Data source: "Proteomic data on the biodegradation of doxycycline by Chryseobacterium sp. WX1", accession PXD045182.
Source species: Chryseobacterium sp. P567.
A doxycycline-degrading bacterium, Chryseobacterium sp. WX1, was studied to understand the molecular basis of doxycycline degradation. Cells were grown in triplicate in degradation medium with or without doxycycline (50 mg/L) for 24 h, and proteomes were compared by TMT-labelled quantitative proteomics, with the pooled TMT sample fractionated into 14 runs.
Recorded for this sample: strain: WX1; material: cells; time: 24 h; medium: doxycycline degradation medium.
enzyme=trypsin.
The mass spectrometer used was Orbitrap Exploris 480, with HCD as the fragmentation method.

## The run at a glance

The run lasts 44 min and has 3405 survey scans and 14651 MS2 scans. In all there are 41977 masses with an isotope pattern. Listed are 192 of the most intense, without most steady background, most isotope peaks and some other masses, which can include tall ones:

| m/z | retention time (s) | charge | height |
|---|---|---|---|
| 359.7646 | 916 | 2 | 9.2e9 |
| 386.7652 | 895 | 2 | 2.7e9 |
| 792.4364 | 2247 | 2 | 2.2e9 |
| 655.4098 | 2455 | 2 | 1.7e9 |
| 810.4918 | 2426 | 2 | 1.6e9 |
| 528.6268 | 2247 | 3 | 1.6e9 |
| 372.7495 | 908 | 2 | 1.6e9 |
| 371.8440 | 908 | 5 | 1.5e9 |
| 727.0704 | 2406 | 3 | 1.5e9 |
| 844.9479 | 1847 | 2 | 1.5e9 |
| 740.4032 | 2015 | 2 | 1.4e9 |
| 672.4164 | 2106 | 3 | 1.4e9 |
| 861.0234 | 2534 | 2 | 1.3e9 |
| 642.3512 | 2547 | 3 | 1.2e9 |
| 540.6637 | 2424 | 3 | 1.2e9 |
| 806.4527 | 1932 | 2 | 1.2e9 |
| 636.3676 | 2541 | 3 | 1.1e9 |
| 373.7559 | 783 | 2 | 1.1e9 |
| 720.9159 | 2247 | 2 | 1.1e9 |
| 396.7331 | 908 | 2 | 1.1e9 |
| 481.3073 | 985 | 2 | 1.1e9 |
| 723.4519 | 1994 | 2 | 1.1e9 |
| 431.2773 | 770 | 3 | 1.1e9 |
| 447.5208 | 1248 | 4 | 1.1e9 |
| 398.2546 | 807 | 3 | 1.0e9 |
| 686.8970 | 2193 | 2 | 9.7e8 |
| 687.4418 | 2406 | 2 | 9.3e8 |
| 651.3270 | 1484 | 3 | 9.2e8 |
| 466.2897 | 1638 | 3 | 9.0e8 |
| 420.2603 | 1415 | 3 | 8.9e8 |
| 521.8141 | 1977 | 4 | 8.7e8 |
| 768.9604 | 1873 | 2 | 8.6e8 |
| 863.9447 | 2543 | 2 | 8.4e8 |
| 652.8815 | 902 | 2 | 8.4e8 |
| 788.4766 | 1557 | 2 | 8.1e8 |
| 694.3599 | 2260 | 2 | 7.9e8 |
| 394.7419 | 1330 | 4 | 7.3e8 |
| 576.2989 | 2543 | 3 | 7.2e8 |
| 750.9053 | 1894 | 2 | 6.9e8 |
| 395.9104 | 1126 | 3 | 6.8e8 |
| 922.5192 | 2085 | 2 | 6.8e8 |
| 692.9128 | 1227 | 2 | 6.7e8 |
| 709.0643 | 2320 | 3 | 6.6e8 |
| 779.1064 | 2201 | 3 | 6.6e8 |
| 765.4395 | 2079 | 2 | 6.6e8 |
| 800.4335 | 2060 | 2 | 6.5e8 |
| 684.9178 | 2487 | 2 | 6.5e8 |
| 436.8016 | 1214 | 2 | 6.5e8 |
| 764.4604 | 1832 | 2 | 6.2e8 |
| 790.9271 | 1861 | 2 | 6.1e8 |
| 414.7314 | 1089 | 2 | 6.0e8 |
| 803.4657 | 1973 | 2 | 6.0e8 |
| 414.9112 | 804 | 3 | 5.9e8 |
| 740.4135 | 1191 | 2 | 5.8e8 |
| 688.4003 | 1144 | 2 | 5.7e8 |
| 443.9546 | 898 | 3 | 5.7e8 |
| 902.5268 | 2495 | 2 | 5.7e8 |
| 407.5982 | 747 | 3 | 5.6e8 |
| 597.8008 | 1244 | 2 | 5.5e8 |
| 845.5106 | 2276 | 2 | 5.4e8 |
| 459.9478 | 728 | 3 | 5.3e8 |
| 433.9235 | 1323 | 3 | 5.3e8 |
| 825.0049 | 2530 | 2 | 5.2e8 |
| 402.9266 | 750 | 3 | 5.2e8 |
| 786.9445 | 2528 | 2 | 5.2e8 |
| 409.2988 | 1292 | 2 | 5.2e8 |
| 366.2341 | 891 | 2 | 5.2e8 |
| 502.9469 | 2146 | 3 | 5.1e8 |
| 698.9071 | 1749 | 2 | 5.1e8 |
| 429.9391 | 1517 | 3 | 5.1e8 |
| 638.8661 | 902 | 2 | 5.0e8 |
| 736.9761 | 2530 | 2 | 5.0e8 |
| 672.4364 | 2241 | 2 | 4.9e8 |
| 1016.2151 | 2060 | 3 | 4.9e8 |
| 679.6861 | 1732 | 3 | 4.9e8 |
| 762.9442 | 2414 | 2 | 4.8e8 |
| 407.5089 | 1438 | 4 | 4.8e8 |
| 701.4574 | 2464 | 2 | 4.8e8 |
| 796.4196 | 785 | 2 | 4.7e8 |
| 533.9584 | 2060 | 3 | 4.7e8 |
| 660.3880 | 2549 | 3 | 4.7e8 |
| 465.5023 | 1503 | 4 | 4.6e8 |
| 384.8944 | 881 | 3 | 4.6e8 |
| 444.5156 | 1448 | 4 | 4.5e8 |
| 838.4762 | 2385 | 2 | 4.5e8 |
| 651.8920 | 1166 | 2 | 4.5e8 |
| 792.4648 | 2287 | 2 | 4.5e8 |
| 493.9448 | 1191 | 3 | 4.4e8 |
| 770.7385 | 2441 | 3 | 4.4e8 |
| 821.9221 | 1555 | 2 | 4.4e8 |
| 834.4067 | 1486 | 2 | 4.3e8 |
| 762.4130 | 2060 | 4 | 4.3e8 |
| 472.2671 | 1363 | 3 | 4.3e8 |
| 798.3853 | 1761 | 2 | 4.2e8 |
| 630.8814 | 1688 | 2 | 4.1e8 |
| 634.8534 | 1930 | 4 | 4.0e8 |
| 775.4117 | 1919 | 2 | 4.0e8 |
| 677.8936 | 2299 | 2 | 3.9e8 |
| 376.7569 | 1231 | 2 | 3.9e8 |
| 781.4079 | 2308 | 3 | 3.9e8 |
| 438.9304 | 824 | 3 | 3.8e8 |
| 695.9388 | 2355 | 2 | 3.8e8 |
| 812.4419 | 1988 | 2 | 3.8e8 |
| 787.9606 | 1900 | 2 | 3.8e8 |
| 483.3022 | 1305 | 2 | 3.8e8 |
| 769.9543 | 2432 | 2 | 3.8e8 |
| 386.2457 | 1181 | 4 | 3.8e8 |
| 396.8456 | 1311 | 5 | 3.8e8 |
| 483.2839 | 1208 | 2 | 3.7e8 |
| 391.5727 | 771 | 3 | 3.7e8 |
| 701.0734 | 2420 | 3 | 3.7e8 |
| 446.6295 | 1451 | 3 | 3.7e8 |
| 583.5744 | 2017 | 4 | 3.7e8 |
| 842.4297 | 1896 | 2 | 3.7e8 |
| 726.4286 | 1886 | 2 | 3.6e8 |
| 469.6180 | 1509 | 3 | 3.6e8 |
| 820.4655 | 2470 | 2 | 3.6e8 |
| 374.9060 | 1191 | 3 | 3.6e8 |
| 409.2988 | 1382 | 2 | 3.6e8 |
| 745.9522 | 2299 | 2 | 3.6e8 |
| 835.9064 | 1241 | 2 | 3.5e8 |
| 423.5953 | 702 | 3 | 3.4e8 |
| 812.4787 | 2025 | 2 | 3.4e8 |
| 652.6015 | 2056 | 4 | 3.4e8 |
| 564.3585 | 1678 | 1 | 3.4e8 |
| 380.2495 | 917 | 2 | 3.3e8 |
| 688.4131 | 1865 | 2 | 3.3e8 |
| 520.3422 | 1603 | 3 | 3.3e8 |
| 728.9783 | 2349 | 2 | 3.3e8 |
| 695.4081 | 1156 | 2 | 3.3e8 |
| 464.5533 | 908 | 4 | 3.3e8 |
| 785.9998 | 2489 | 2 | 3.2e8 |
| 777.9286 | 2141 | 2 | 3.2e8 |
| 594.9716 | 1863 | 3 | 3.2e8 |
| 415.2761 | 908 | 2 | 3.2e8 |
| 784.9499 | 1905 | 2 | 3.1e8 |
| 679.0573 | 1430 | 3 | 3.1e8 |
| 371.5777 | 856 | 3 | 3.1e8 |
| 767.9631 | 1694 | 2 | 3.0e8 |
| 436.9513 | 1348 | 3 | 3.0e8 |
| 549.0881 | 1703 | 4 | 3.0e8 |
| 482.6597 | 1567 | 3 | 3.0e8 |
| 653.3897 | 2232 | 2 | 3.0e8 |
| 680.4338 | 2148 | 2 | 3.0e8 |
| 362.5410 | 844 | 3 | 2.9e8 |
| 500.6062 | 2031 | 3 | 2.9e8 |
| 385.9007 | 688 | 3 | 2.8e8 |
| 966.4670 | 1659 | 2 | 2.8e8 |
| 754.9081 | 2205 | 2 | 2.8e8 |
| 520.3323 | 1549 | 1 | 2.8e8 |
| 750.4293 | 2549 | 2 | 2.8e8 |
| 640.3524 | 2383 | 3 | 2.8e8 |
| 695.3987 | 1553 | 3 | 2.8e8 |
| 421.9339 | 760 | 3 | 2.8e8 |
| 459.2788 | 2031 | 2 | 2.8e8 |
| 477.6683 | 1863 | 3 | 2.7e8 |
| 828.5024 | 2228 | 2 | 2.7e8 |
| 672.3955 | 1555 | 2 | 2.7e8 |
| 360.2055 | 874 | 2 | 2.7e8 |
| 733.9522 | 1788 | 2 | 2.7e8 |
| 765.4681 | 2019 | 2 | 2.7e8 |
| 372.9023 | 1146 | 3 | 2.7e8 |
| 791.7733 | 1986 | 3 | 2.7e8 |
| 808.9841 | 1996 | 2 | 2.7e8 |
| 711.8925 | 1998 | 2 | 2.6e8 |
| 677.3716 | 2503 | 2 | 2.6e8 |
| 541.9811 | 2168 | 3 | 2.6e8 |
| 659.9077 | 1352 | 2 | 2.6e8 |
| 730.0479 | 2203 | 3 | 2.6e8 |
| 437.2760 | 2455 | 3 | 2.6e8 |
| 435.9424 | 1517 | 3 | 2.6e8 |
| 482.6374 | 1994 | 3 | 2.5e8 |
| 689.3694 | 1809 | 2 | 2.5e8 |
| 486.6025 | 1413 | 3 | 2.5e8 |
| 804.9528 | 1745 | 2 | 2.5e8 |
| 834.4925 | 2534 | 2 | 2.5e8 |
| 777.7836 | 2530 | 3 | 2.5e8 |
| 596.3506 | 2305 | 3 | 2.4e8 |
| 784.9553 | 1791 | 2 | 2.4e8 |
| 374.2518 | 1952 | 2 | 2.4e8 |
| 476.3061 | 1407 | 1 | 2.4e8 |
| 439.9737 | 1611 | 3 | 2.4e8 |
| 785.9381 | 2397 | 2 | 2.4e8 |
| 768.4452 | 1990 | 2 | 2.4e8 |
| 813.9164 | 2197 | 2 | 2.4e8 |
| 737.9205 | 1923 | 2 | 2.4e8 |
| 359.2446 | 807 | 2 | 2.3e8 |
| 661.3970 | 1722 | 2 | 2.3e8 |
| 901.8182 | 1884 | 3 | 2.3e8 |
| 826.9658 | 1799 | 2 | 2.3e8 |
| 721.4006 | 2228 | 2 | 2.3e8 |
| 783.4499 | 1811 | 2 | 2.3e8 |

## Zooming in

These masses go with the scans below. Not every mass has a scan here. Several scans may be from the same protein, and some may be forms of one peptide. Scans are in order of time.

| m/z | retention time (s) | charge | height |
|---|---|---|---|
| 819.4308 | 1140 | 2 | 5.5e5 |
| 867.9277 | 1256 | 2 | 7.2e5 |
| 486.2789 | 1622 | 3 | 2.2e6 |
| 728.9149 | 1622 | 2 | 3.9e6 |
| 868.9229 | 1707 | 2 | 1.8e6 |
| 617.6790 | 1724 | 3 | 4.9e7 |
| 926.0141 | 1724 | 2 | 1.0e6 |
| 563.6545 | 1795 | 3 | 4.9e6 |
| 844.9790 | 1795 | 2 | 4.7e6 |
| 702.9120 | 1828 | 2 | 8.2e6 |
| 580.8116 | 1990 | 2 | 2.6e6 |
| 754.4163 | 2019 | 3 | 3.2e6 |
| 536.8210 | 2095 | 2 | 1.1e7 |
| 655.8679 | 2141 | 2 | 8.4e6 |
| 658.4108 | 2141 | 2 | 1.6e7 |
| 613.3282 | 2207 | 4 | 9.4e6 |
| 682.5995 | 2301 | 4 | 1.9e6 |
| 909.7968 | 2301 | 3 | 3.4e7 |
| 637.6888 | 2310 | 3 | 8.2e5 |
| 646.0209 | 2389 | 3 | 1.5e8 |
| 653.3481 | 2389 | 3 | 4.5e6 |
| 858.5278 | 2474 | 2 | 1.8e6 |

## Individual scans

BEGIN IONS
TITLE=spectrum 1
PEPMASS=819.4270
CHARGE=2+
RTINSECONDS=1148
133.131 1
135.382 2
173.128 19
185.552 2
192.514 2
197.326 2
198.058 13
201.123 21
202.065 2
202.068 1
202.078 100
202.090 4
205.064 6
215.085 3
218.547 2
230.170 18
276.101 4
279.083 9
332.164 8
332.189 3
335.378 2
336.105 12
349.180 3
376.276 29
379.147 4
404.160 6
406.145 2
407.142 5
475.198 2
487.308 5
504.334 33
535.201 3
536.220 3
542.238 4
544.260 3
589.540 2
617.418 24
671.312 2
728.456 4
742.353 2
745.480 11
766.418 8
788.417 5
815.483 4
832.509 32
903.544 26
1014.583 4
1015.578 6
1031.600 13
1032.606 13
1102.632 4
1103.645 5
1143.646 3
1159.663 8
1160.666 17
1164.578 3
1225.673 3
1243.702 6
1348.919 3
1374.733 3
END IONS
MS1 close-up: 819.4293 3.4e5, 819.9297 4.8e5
Annotated peaks:
mz,ion
173.13,a2
201.12,b2
205.06,M(+15.99)G internal
230.17,tag ion
276.10,M(+15.99)GA internal
279.08,MM(+15.99) internal
332.16,b3
336.11,MM(+15.99)G internal
376.28,y1
404.16,M(+15.99)GAQ internal
407.14,MM(+15.99)GA internal
487.31,y2-NH3
504.33,y2
536.22,b5
617.42,y3
728.46,y4-NH3
742.35,b8-CH4SO
745.48,y4
815.48,y5-NH3
832.51,y5
903.54,y6
1014.58,y7-NH3
1031.60,y7
1032.61,y7 13C
1102.63,y8
1159.66,y9
Best match: TVMM(+15.99)GAQASQIQK(+229.16)
Confidence: 98%
Could also be: nothing close
Source protein: Aldehyde dehydrogenase (EU348_04185, A0A411DJ84, Chryseobacterium indologenes)

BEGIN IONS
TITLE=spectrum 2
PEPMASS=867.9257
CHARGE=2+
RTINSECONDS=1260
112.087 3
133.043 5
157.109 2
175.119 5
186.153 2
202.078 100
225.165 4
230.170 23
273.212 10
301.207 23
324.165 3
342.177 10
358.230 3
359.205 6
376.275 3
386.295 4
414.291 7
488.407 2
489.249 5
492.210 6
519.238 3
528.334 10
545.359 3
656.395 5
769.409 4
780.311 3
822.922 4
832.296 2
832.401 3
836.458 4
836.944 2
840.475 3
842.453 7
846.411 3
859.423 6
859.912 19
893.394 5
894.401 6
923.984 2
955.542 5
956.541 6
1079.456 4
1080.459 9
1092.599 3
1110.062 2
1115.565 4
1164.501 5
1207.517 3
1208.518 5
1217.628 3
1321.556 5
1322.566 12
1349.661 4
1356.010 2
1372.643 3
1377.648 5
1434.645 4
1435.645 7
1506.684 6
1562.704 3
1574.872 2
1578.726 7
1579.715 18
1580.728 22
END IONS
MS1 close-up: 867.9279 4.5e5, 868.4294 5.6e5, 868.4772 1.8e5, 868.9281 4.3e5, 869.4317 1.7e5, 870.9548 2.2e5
Annotated peaks:
mz,ion
112.09,imm R-NH3
133.04,imm C(cam)
157.11,y1-H2O
175.12,y1
230.17,tag ion
273.21,a1
301.21,b1
342.18,y3-NH3
359.21,y3
386.30,a2
414.29,b2
519.24,y4
528.33,b3
656.40,b4
780.31,y6
842.45,b6
859.42,precursor-NH3^2+
893.39,y7
955.54,b7
1079.46,y9
1115.57,b8
1207.52,y10
1321.56,y11
1434.65,y12
1435.65,y12 13C
Best match: (+229.16)-ALNQGEIC(+57.02)TC(+57.02)PSR
Confidence: 99%
Could also be: nothing close
Source protein: Aldehyde dehydrogenase (EU348_04185, A0A411DJ84, Chryseobacterium indologenes)

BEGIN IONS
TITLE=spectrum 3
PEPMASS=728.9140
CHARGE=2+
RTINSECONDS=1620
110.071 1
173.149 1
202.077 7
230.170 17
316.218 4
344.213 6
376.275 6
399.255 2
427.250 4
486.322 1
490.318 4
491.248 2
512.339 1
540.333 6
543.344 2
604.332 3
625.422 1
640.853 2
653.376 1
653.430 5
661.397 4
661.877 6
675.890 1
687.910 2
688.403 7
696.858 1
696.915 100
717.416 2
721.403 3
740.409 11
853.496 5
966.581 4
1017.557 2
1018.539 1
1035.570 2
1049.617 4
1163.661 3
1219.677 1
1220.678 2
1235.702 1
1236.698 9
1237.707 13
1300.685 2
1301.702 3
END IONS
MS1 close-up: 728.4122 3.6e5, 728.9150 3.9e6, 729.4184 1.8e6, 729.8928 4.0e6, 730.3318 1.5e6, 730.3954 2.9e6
Annotated peaks:
mz,ion
230.17,tag ion
316.22,a1
344.21,b1
376.28,y1
427.25,y5^2+
490.32,y2
491.25,b2
540.33,b3-CH4SO
604.33,b3
653.38,y3
696.92,precursor-CH4SO^2+
717.42,b4
740.41,y4
853.50,y5
966.58,y6
1017.56,b7-CH4SO
1049.62,y7-CH4SO
Best match: (+229.16)-NM(+15.99)LISYNK(+229.16)
Confidence: 99%
Could also be: nothing close
Source protein: Aldehyde dehydrogenase (EU348_04185, A0A411DJ84, Chryseobacterium indologenes)

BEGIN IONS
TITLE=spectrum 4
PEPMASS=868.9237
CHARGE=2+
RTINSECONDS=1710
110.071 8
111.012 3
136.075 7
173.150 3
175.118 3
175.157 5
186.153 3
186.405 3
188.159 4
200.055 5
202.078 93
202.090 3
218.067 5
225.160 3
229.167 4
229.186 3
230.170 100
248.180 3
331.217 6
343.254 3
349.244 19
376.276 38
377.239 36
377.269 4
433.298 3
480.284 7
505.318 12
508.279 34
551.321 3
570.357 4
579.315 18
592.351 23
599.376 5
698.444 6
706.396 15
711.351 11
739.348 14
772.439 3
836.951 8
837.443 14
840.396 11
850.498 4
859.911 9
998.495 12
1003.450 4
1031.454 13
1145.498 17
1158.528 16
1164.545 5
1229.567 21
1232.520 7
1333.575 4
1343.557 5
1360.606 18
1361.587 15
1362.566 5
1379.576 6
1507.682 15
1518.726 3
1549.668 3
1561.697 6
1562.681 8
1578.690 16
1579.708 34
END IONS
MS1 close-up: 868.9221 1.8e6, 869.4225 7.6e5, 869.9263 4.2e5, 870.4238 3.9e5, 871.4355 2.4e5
Annotated peaks:
mz,ion
136.08,imm Y
230.17,tag ion
349.24,a1
376.28,y1
377.24,b1
480.28,a2
505.32,y2
508.28,b2
551.32,a3
579.32,b3
592.35,y3
706.40,y4
711.35,a4
739.35,b4
859.91,precursor-H2O^2+
998.50,y6
1031.45,b6
1145.50,b7
1158.53,y7
1229.57,y8
1232.52,b8
1343.56,b9-H2O
1360.61,y9
Best match: (+229.16)-FMAC(+57.02)EYNSEK(+229.16)
Confidence: 99%
Could also be: nothing close
Source protein: mannose-1-phosphate guanylyltransferase (EU348_18925, A0A411DU89, Chryseobacterium indologenes)

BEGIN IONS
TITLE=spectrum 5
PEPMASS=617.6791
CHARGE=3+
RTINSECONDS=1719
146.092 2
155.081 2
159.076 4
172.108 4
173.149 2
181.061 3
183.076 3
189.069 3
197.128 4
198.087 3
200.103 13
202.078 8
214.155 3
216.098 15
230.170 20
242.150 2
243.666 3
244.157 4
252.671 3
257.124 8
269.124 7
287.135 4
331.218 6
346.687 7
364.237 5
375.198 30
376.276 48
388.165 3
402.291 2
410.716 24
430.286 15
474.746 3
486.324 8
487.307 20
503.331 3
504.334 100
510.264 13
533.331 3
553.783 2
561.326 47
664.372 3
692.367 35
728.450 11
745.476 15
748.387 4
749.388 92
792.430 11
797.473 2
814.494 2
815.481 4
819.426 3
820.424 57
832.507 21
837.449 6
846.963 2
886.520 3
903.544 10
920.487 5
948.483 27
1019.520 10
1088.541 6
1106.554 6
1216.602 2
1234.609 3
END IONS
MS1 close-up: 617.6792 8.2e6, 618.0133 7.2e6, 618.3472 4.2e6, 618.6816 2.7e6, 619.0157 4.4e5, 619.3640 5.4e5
Against scan 1, this peptide measures about 213.18 Da heavier. The peaks in common include scan 1's y1, y2, y4, y5 and y6. Shifted by that mass: scan 1's b5 to 749.39.
Annotated peaks:
mz,ion
159.08,AS internal
172.11,AQ-CO internal
189.07,MG internal
198.09,SQ-H2O internal
200.10,AQ internal
214.16,QI-CO internal
216.10,SQ internal
230.17,tag ion
242.15,QI internal
244.16,y2-NH3^2+
252.67,y2^2+
257.12,GAQ internal
269.12,QAS-H2O internal
287.14,QAS internal
331.22,b1
376.28,y1
388.17,MGAQ internal
402.29,a2
430.29,b2
486.32,y2-H2O
487.31,y2-NH3
504.33,y2
533.33,a3
561.33,b3
664.37,a4
692.37,b4
728.45,y4-NH3
745.48,y4
749.39,b5
792.43,a6
814.49,y5-H2O
815.48,y5-NH3
820.42,b6
832.51,y5
886.52,y6-NH3
903.54,y6
920.49,a7
948.48,b7
1019.52,b8
1088.54,b9-H2O
1106.55,b9
1216.60,b10-H2O
1234.61,b10
Best match: (+229.16)-TVMMGAQASQIQK(+229.16)
Confidence: 99%
Could also be: nothing close
Source protein: Aldehyde dehydrogenase (EU348_04185, A0A411DJ84, Chryseobacterium indologenes)

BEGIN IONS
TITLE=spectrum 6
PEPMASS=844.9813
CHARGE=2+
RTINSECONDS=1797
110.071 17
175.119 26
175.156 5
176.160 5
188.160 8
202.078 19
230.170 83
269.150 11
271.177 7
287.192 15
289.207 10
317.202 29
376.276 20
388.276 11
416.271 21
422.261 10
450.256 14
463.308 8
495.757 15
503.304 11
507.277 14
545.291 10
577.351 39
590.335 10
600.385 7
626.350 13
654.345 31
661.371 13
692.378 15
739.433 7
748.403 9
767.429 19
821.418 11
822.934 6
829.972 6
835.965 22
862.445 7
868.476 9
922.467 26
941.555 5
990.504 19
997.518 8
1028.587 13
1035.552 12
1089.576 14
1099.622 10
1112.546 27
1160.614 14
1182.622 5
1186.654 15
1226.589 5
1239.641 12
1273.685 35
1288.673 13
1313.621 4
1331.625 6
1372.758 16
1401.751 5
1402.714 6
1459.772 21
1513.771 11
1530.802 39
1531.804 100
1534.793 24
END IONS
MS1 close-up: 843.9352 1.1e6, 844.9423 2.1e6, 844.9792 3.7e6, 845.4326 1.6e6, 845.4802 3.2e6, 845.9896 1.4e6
Annotated peaks:
mz,ion
175.12,y1
230.17,tag ion
271.18,y2-NH3
289.21,a1
317.20,b1
388.28,a2
416.27,b2
503.30,b3
590.34,b4
600.39,y5
661.37,b5
748.40,b6
835.97,precursor-H2O^2+
862.45,b7
941.56,y8
990.50,b8
1028.59,y9
1089.58,b9
1099.62,y10
1160.61,b10
1186.65,y11
1273.69,y12
1288.67,b11
1372.76,y13
1401.75,b12
Best match: (+229.16)-SVSSASNQVAQIIR
Confidence: 99%
Could also be: nothing close
Source protein: TonB-dependent receptor (EU348_13165, A0A411DP26, Chryseobacterium indologenes)

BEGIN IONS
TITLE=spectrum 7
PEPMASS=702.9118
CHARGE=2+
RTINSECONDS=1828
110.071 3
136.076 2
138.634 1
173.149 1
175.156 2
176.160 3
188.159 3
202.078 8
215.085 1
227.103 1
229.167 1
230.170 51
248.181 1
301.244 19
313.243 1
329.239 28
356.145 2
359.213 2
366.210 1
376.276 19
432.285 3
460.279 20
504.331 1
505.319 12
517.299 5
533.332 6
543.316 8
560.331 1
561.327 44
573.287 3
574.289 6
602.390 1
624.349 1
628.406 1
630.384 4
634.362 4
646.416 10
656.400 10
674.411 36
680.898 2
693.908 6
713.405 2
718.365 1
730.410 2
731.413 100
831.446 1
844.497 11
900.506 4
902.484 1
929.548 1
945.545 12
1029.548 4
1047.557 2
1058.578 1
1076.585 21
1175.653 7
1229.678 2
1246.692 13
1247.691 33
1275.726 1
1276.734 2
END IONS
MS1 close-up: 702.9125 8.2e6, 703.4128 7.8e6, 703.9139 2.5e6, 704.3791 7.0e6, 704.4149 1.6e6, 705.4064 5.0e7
Annotated peaks:
mz,ion
227.10,PE internal
230.17,tag ion
301.24,a1
329.24,b1
356.15,PEE internal
366.21,y4^2+
376.28,y1
432.29,a2
460.28,b2
505.32,y2
533.33,a3
543.32,b3-H2O
561.33,b3
634.36,y3
646.42,a4
656.40,b4-H2O
674.41,b4
693.91,precursor-H2O^2+
713.41,y4-H2O
731.41,y4
844.50,y5
900.51,b6
945.55,y6
1029.55,b7
1058.58,y7-H2O
1076.59,y7
Best match: (+229.16)-VMTIPEEK(+229.16)
Confidence: 99%
Could also be: nothing close
Source protein: DEAD/DEAH box helicase (EU348_08635, A0A411DLK8, Chryseobacterium indologenes)

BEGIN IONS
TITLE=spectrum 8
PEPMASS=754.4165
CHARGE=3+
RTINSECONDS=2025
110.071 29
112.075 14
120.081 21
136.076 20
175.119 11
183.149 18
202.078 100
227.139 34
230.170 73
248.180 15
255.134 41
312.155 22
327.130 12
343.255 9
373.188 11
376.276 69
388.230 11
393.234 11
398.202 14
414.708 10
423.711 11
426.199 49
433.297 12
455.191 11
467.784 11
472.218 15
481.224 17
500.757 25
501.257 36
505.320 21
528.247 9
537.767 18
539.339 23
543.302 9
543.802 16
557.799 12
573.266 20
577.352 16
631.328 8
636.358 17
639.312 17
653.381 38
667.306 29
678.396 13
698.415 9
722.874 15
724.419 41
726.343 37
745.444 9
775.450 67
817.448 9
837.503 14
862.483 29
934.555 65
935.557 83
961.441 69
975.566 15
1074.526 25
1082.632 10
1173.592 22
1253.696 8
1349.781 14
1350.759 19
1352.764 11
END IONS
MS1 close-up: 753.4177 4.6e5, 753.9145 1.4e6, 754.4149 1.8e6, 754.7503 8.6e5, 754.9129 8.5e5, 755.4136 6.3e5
Annotated peaks:
mz,ion
230.17,tag ion
376.28,y1
388.23,y6^2+
433.30,y2
577.35,y4
631.33,b4
678.40,y5
775.45,y6
862.48,y7
961.44,b7
975.57,y8
1074.53,b8
1173.59,b9
Best match: (+229.16)-ASENNTDIVLLSPTGSGK(+229.16)
Confidence: 99%
Could also be: nothing close
Source protein: DEAD/DEAH box helicase (EU348_08635, A0A411DLK8, Chryseobacterium indologenes)

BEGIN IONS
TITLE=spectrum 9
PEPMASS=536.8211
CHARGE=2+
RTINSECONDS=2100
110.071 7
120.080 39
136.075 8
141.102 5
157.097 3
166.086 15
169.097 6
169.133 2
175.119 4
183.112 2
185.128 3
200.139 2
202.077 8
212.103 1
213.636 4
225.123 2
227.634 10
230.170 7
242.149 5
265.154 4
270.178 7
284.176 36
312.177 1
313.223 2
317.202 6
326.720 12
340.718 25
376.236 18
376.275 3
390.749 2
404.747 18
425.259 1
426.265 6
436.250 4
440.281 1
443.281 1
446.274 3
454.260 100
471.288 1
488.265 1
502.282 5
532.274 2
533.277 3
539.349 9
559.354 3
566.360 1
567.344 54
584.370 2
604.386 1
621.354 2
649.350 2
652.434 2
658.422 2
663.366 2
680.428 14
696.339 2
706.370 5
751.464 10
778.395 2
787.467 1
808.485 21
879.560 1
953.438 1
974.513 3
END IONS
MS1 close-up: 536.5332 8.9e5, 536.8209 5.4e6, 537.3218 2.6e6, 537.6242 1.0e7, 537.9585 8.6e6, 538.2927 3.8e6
Annotated peaks:
mz,ion
110.07,imm H
120.08,imm F
157.10,GV internal
166.09,y1
185.13,LA internal
230.17,tag ion
242.15,LAG internal
265.15,y2
317.20,b1
340.72,b4^2+
376.24,b5^2+
404.75,b6^2+
426.27,a2
436.25,b2-H2O
454.26,b2
539.35,a3
567.34,b3
652.43,a4
680.43,b4
751.46,b5
808.49,b6
Best match: (+229.16)-SHILAGVF
Confidence: 99%
Could also be: nothing close
Source protein: Uncharacterized protein (EU348_09640, A0A411DM40, Chryseobacterium indologenes)

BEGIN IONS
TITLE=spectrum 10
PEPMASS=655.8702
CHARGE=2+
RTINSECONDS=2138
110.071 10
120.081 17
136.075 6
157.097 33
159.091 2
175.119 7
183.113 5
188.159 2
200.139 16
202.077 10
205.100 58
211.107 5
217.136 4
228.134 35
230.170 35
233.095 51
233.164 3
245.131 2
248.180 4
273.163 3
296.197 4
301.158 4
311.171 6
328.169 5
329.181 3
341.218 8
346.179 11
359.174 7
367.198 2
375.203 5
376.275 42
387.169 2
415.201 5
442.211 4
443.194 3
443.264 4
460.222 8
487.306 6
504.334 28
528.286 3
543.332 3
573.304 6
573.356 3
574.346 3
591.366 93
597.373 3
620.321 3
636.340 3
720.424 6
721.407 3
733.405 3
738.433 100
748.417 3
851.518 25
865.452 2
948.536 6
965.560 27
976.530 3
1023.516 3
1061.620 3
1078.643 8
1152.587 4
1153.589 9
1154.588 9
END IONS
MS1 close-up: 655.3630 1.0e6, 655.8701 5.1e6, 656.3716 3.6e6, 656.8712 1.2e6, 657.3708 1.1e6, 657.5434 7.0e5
Annotated peaks:
mz,ion
120.08,imm F
200.14,LN-CO internal
205.10,a2
217.14,ML-CO internal
228.13,LN internal
230.17,tag ion
233.10,b2
245.13,ML internal
328.17,b3-H2O
341.22,LNL internal
346.18,b3
359.17,MLN internal
375.20,NLF internal
376.28,y1
442.21,b4-H2O
443.19,b4-NH3
460.22,b4
487.31,y2-NH3
504.33,y2
573.30,b5
573.36,y3-H2O
591.37,y3
720.42,y4-H2O
721.41,y4-NH3
738.43,y4
851.52,y5
948.54,y6-NH3
965.56,y6
1061.62,y7-NH3
1078.64,y7
Best match: TMLNLFSQK(+229.16)
Confidence: 99%
Could also be: nothing close
Source protein: dTDP-4-dehydrorhamnose reductase (rfbD, A0A411DNR5, Chryseobacterium indologenes)

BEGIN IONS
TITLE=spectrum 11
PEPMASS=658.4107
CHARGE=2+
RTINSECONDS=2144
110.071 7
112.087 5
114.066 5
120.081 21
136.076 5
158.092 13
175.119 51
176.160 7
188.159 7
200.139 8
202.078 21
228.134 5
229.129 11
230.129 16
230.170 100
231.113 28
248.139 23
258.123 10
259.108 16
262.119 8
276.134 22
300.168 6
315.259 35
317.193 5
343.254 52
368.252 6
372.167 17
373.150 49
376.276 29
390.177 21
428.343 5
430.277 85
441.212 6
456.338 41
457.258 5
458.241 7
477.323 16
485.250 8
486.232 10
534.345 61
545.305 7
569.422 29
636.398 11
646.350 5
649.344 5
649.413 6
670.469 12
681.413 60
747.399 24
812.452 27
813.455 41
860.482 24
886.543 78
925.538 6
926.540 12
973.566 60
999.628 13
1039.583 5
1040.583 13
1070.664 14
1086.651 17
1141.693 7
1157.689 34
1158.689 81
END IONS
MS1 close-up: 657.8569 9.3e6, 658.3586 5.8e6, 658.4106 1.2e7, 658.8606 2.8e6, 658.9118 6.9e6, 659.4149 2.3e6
Annotated peaks:
mz,ion
112.09,imm R-NH3
158.09,y1-NH3
175.12,y1
229.13,y2-NH3
230.17,tag ion
300.17,y3-NH3
315.26,a1
317.19,y3
343.25,b1
428.34,a2
430.28,y4
456.34,b2
545.31,y5
569.42,b3
646.35,y6
670.47,b4
747.40,y7
860.48,y8
886.54,b6
973.57,y9
999.63,b7
1070.66,b8
1141.69,b9
Best match: (+229.16)-ILITTDLAAR
Confidence: 99%
Could also be: nothing close
Source protein: DEAD/DEAH box helicase (EU348_08635, A0A411DLK8, Chryseobacterium indologenes)

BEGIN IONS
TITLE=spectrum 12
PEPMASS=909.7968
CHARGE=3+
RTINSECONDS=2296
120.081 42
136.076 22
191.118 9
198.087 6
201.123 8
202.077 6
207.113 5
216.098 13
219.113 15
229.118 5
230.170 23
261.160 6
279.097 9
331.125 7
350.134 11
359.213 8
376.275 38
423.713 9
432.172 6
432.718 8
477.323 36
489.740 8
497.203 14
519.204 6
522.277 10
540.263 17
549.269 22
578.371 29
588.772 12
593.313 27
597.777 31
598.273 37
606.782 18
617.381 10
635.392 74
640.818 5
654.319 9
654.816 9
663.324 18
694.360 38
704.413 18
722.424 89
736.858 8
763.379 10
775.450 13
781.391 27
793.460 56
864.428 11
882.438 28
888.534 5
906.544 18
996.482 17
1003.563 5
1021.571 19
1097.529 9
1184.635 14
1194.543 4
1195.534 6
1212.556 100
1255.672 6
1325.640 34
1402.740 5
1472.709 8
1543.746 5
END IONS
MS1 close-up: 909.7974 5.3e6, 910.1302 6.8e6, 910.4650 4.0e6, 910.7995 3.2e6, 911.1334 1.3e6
Annotated peaks:
mz,ion
120.08,imm F
136.08,imm Y
191.12,FA-CO internal
198.09,TN-H2O internal
201.12,DI-CO internal
216.10,TN internal
219.11,FA internal
229.12,DI internal
230.17,tag ion
261.16,IF internal
279.10,YD internal
331.13,NTD internal
350.13,AYD internal
359.21,b1
376.28,y1
432.17,TNTD internal
477.32,y2
497.20,FAYD internal
522.28,b2
578.37,y3
593.31,b3
617.38,y4-H2O
635.39,y4
694.36,b4
704.41,y5-H2O
722.42,y5
763.38,b5-H2O
775.45,y6-H2O
781.39,b5
793.46,y6
864.43,b6-H2O
882.44,b6
888.53,y7-H2O
906.54,y7
996.48,b7
1003.56,y8-H2O
1021.57,y8
1097.53,b8
1184.64,y9
1194.54,b9-H2O
1195.53,b9-NH3
1212.56,b9
1255.67,y10
1325.64,b10
1402.74,y11
1472.71,b11
1543.75,b12
Best match: (+229.16)-EYATSTNTDIFAYDLASGTTK(+229.16)
Confidence: 99%
Could also be: nothing close
Source protein: S9 family peptidase (EU348_10170, A0A411DME2, Chryseobacterium indologenes)

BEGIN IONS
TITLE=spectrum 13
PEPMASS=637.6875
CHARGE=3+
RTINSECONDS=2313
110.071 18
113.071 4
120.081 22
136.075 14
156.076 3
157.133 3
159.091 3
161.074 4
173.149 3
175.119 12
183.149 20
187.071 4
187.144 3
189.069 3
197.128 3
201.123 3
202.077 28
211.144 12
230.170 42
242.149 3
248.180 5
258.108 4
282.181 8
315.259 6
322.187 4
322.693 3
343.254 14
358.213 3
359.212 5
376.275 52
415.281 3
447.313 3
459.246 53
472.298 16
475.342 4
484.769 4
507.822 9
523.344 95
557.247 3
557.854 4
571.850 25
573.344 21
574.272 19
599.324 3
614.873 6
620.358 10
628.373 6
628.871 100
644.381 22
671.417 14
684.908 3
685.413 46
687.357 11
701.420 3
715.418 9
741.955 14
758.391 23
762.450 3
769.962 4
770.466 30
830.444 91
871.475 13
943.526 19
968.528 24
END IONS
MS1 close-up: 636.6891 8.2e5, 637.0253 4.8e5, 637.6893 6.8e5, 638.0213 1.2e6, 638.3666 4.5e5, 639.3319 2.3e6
Annotated peaks:
mz,ion
110.07,imm H
120.08,imm F
175.12,y1
230.17,tag ion
258.11,AAD internal
282.18,PLA internal
322.19,y2
359.21,b1
459.25,y3
484.77,y8^2+
557.25,y4-NH3
573.34,b3
574.27,y4
644.38,b4
687.36,y5
715.42,b5
758.39,y6
830.44,b6
871.48,y7
943.53,b7
968.53,y8
Best match: (+229.16)-ETLAADLPLAIDHFR
Confidence: 65%
Could also be: (+229.16)-ETLAADIPLAIDHFR (confidence 35%)
Mass alone cannot separate the I and L versions.
Source protein: Aldehyde dehydrogenase (EU348_04185, A0A411DJ84, Chryseobacterium indologenes)

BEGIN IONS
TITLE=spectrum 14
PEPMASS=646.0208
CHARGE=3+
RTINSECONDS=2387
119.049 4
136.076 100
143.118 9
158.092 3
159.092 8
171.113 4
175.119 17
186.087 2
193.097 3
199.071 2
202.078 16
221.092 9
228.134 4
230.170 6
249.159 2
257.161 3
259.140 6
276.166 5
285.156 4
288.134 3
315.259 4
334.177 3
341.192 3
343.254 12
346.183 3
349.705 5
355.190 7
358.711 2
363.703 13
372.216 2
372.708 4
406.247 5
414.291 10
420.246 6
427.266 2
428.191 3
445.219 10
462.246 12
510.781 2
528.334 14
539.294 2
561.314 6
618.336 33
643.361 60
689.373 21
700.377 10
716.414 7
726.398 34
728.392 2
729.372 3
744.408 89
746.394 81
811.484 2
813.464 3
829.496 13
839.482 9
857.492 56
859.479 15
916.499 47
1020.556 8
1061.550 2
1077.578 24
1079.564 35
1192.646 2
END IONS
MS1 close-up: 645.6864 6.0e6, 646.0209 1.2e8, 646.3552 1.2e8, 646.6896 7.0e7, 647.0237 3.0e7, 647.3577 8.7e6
Annotated peaks:
mz,ion
136.08,imm Y
143.12,GL-CO internal
158.09,y1-NH3
159.09,imm W
171.11,GL internal
175.12,y1
186.09,AN internal
193.10,YG-CO internal
221.09,YG internal
228.13,GLG internal
230.17,tag ion
259.14,y2-NH3
276.17,y2
285.16,GAGV internal
288.13,WT internal
315.26,a1
334.18,IYG internal
343.25,b1
414.29,b2
445.22,y3-NH3
462.25,y3
528.33,b3
561.31,y4
618.34,y5
643.36,b4
689.37,y6
716.41,a5
726.40,b5-H2O
729.37,y7-NH3
744.41,b5
746.39,y7
829.50,a6
839.48,b6-H2O
857.49,b6
859.48,y8
916.50,y9
1020.56,b7
1061.55,y10-H2O
1077.58,b8
1079.56,y10
1192.65,y11
Best match: (+229.16)-IANDTIYGLGAGVWTR
Confidence: 99%
Could also be: nothing close
Source protein: Aldehyde dehydrogenase (EU348_04185, A0A411DJ84, Chryseobacterium indologenes)

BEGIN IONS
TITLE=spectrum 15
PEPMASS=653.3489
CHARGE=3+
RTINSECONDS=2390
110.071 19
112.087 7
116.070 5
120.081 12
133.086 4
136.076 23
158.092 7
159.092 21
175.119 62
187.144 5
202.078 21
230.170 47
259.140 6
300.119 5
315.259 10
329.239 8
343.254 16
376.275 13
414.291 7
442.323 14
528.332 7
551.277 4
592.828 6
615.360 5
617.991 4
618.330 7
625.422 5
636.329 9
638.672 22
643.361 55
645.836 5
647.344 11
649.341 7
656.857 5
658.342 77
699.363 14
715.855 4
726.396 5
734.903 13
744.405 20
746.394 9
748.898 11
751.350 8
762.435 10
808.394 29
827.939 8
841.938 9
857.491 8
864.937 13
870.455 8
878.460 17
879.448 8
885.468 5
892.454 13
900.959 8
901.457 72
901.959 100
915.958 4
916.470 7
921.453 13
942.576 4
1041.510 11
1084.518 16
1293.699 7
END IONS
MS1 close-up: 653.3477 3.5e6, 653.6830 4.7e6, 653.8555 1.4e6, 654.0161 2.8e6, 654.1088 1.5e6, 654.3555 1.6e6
Annotated peaks: nothing assigned
Best match: no peptide assigned

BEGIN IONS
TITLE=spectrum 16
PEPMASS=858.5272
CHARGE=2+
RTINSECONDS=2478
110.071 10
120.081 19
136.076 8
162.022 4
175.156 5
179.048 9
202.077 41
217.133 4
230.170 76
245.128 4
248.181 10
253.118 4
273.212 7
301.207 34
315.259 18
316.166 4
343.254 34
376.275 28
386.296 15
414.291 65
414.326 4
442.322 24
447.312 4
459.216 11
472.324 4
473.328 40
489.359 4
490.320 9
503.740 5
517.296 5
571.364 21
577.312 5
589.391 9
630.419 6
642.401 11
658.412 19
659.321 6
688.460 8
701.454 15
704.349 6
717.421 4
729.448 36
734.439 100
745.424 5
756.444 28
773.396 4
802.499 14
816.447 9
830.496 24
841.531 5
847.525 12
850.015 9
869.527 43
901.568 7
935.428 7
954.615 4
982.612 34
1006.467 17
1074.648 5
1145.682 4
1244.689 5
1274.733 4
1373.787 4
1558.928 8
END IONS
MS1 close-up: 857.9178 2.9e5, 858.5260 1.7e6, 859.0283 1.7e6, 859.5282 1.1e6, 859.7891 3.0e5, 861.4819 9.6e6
Annotated peaks:
mz,ion
120.08,imm F
217.13,PF-CO internal
230.17,tag ion
245.13,PF internal
315.26,a1
343.25,b1
376.28,y1
414.33,a2
442.32,b2
490.32,y2
571.36,b3
642.40,b4
734.44,y4
756.44,b5
830.50,y5-NH3
841.53,a6
847.53,y5
850.02,precursor-NH3^2+
869.53,b6
954.62,a7
982.61,b7
1074.65,y7
1145.68,y8
1274.73,y9
1373.79,y10
Best match: (+229.16)-LVEANLIPFNK(+229.16)
Confidence: 99%
Could also be: nothing close
Source protein: TonB-dependent receptor (EU348_13165, A0A411DP26, Chryseobacterium indologenes)
Likely co-fragmented peptide: (+229.16)-IVFVNVPMDPK(+229.16) (2+), giving y2 473.33, b3 589.39, b4 688.46, b5 802.50, y5 816.45, b6 901.57, b9 1244.69

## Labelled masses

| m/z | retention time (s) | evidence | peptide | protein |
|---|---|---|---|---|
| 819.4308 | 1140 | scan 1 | TVMM(+15.99)GAQASQIQK(+229.16) | Aldehyde dehydrogenase (A0A411DJ84) |
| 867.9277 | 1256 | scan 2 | (+229.16)-ALNQGEIC(+57.02)TC(+57.02)PSR | Aldehyde dehydrogenase (A0A411DJ84) |
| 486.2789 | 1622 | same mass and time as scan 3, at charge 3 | (+229.16)-NM(+15.99)LISYNK(+229.16) | Aldehyde dehydrogenase (A0A411DJ84) |
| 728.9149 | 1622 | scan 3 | (+229.16)-NM(+15.99)LISYNK(+229.16) | Aldehyde dehydrogenase (A0A411DJ84) |
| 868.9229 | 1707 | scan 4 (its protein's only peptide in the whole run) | (+229.16)-FMAC(+57.02)EYNSEK(+229.16) | mannose-1-phosphate guanylyltransferase (A0A411DU89) (rests on one peptide) |
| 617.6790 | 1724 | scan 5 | (+229.16)-TVMMGAQASQIQK(+229.16) | Aldehyde dehydrogenase (A0A411DJ84) |
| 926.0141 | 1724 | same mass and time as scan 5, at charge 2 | (+229.16)-TVMMGAQASQIQK(+229.16) | Aldehyde dehydrogenase (A0A411DJ84) |
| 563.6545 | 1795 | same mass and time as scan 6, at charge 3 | (+229.16)-SVSSASNQVAQIIR | TonB-dependent receptor (A0A411DP26) |
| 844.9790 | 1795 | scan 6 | (+229.16)-SVSSASNQVAQIIR | TonB-dependent receptor (A0A411DP26) |
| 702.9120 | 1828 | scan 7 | (+229.16)-VMTIPEEK(+229.16) | DEAD/DEAH box helicase (A0A411DLK8) |
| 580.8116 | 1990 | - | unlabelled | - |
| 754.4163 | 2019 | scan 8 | (+229.16)-ASENNTDIVLLSPTGSGK(+229.16) | DEAD/DEAH box helicase (A0A411DLK8) |
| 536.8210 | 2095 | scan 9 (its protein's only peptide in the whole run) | (+229.16)-SHILAGVF | Uncharacterized protein (A0A411DM40) (rests on one peptide) |
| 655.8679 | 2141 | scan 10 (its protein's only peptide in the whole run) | TMLNLFSQK(+229.16) | rfbD (rests on one peptide) |
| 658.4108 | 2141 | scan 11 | (+229.16)-ILITTDLAAR | DEAD/DEAH box helicase (A0A411DLK8) |
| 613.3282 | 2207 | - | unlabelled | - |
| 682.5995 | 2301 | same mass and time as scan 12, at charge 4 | (+229.16)-EYATSTNTDIFAYDLASGTTK(+229.16) | S9 family peptidase (A0A411DME2) |
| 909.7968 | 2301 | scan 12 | (+229.16)-EYATSTNTDIFAYDLASGTTK(+229.16) | S9 family peptidase (A0A411DME2) |
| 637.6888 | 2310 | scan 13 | (+229.16)-ETLAADLPLAIDHFR (I or L uncertain) | Aldehyde dehydrogenase (A0A411DJ84) |
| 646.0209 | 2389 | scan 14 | (+229.16)-IANDTIYGLGAGVWTR | Aldehyde dehydrogenase (A0A411DJ84) |
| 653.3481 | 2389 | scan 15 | unlabelled | - |
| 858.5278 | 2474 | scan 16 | (+229.16)-LVEANLIPFNK(+229.16) | TonB-dependent receptor (A0A411DP26) |

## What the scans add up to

- Scans 1, 2, 3, 5, 13 and 14: 5 peptides of Aldehyde dehydrogenase (EU348_04185, A0A411DJ84, Chryseobacterium indologenes). These scans cover residues 115-129, 297-309, 340-352, 425-440 and 496-503 of its 509 residues.
- Scans 6 and 16: 2 peptides of TonB-dependent receptor (EU348_13165, A0A411DP26, Chryseobacterium indologenes). These scans cover residues 437-447 and 525-538 of its 741 residues.
- Scans 7, 8 and 11: 3 peptides of DEAD/DEAH box helicase (EU348_08635, A0A411DLK8, Chryseobacterium indologenes). These scans cover residues 25-42, 206-213 and 279-288 of its 435 residues.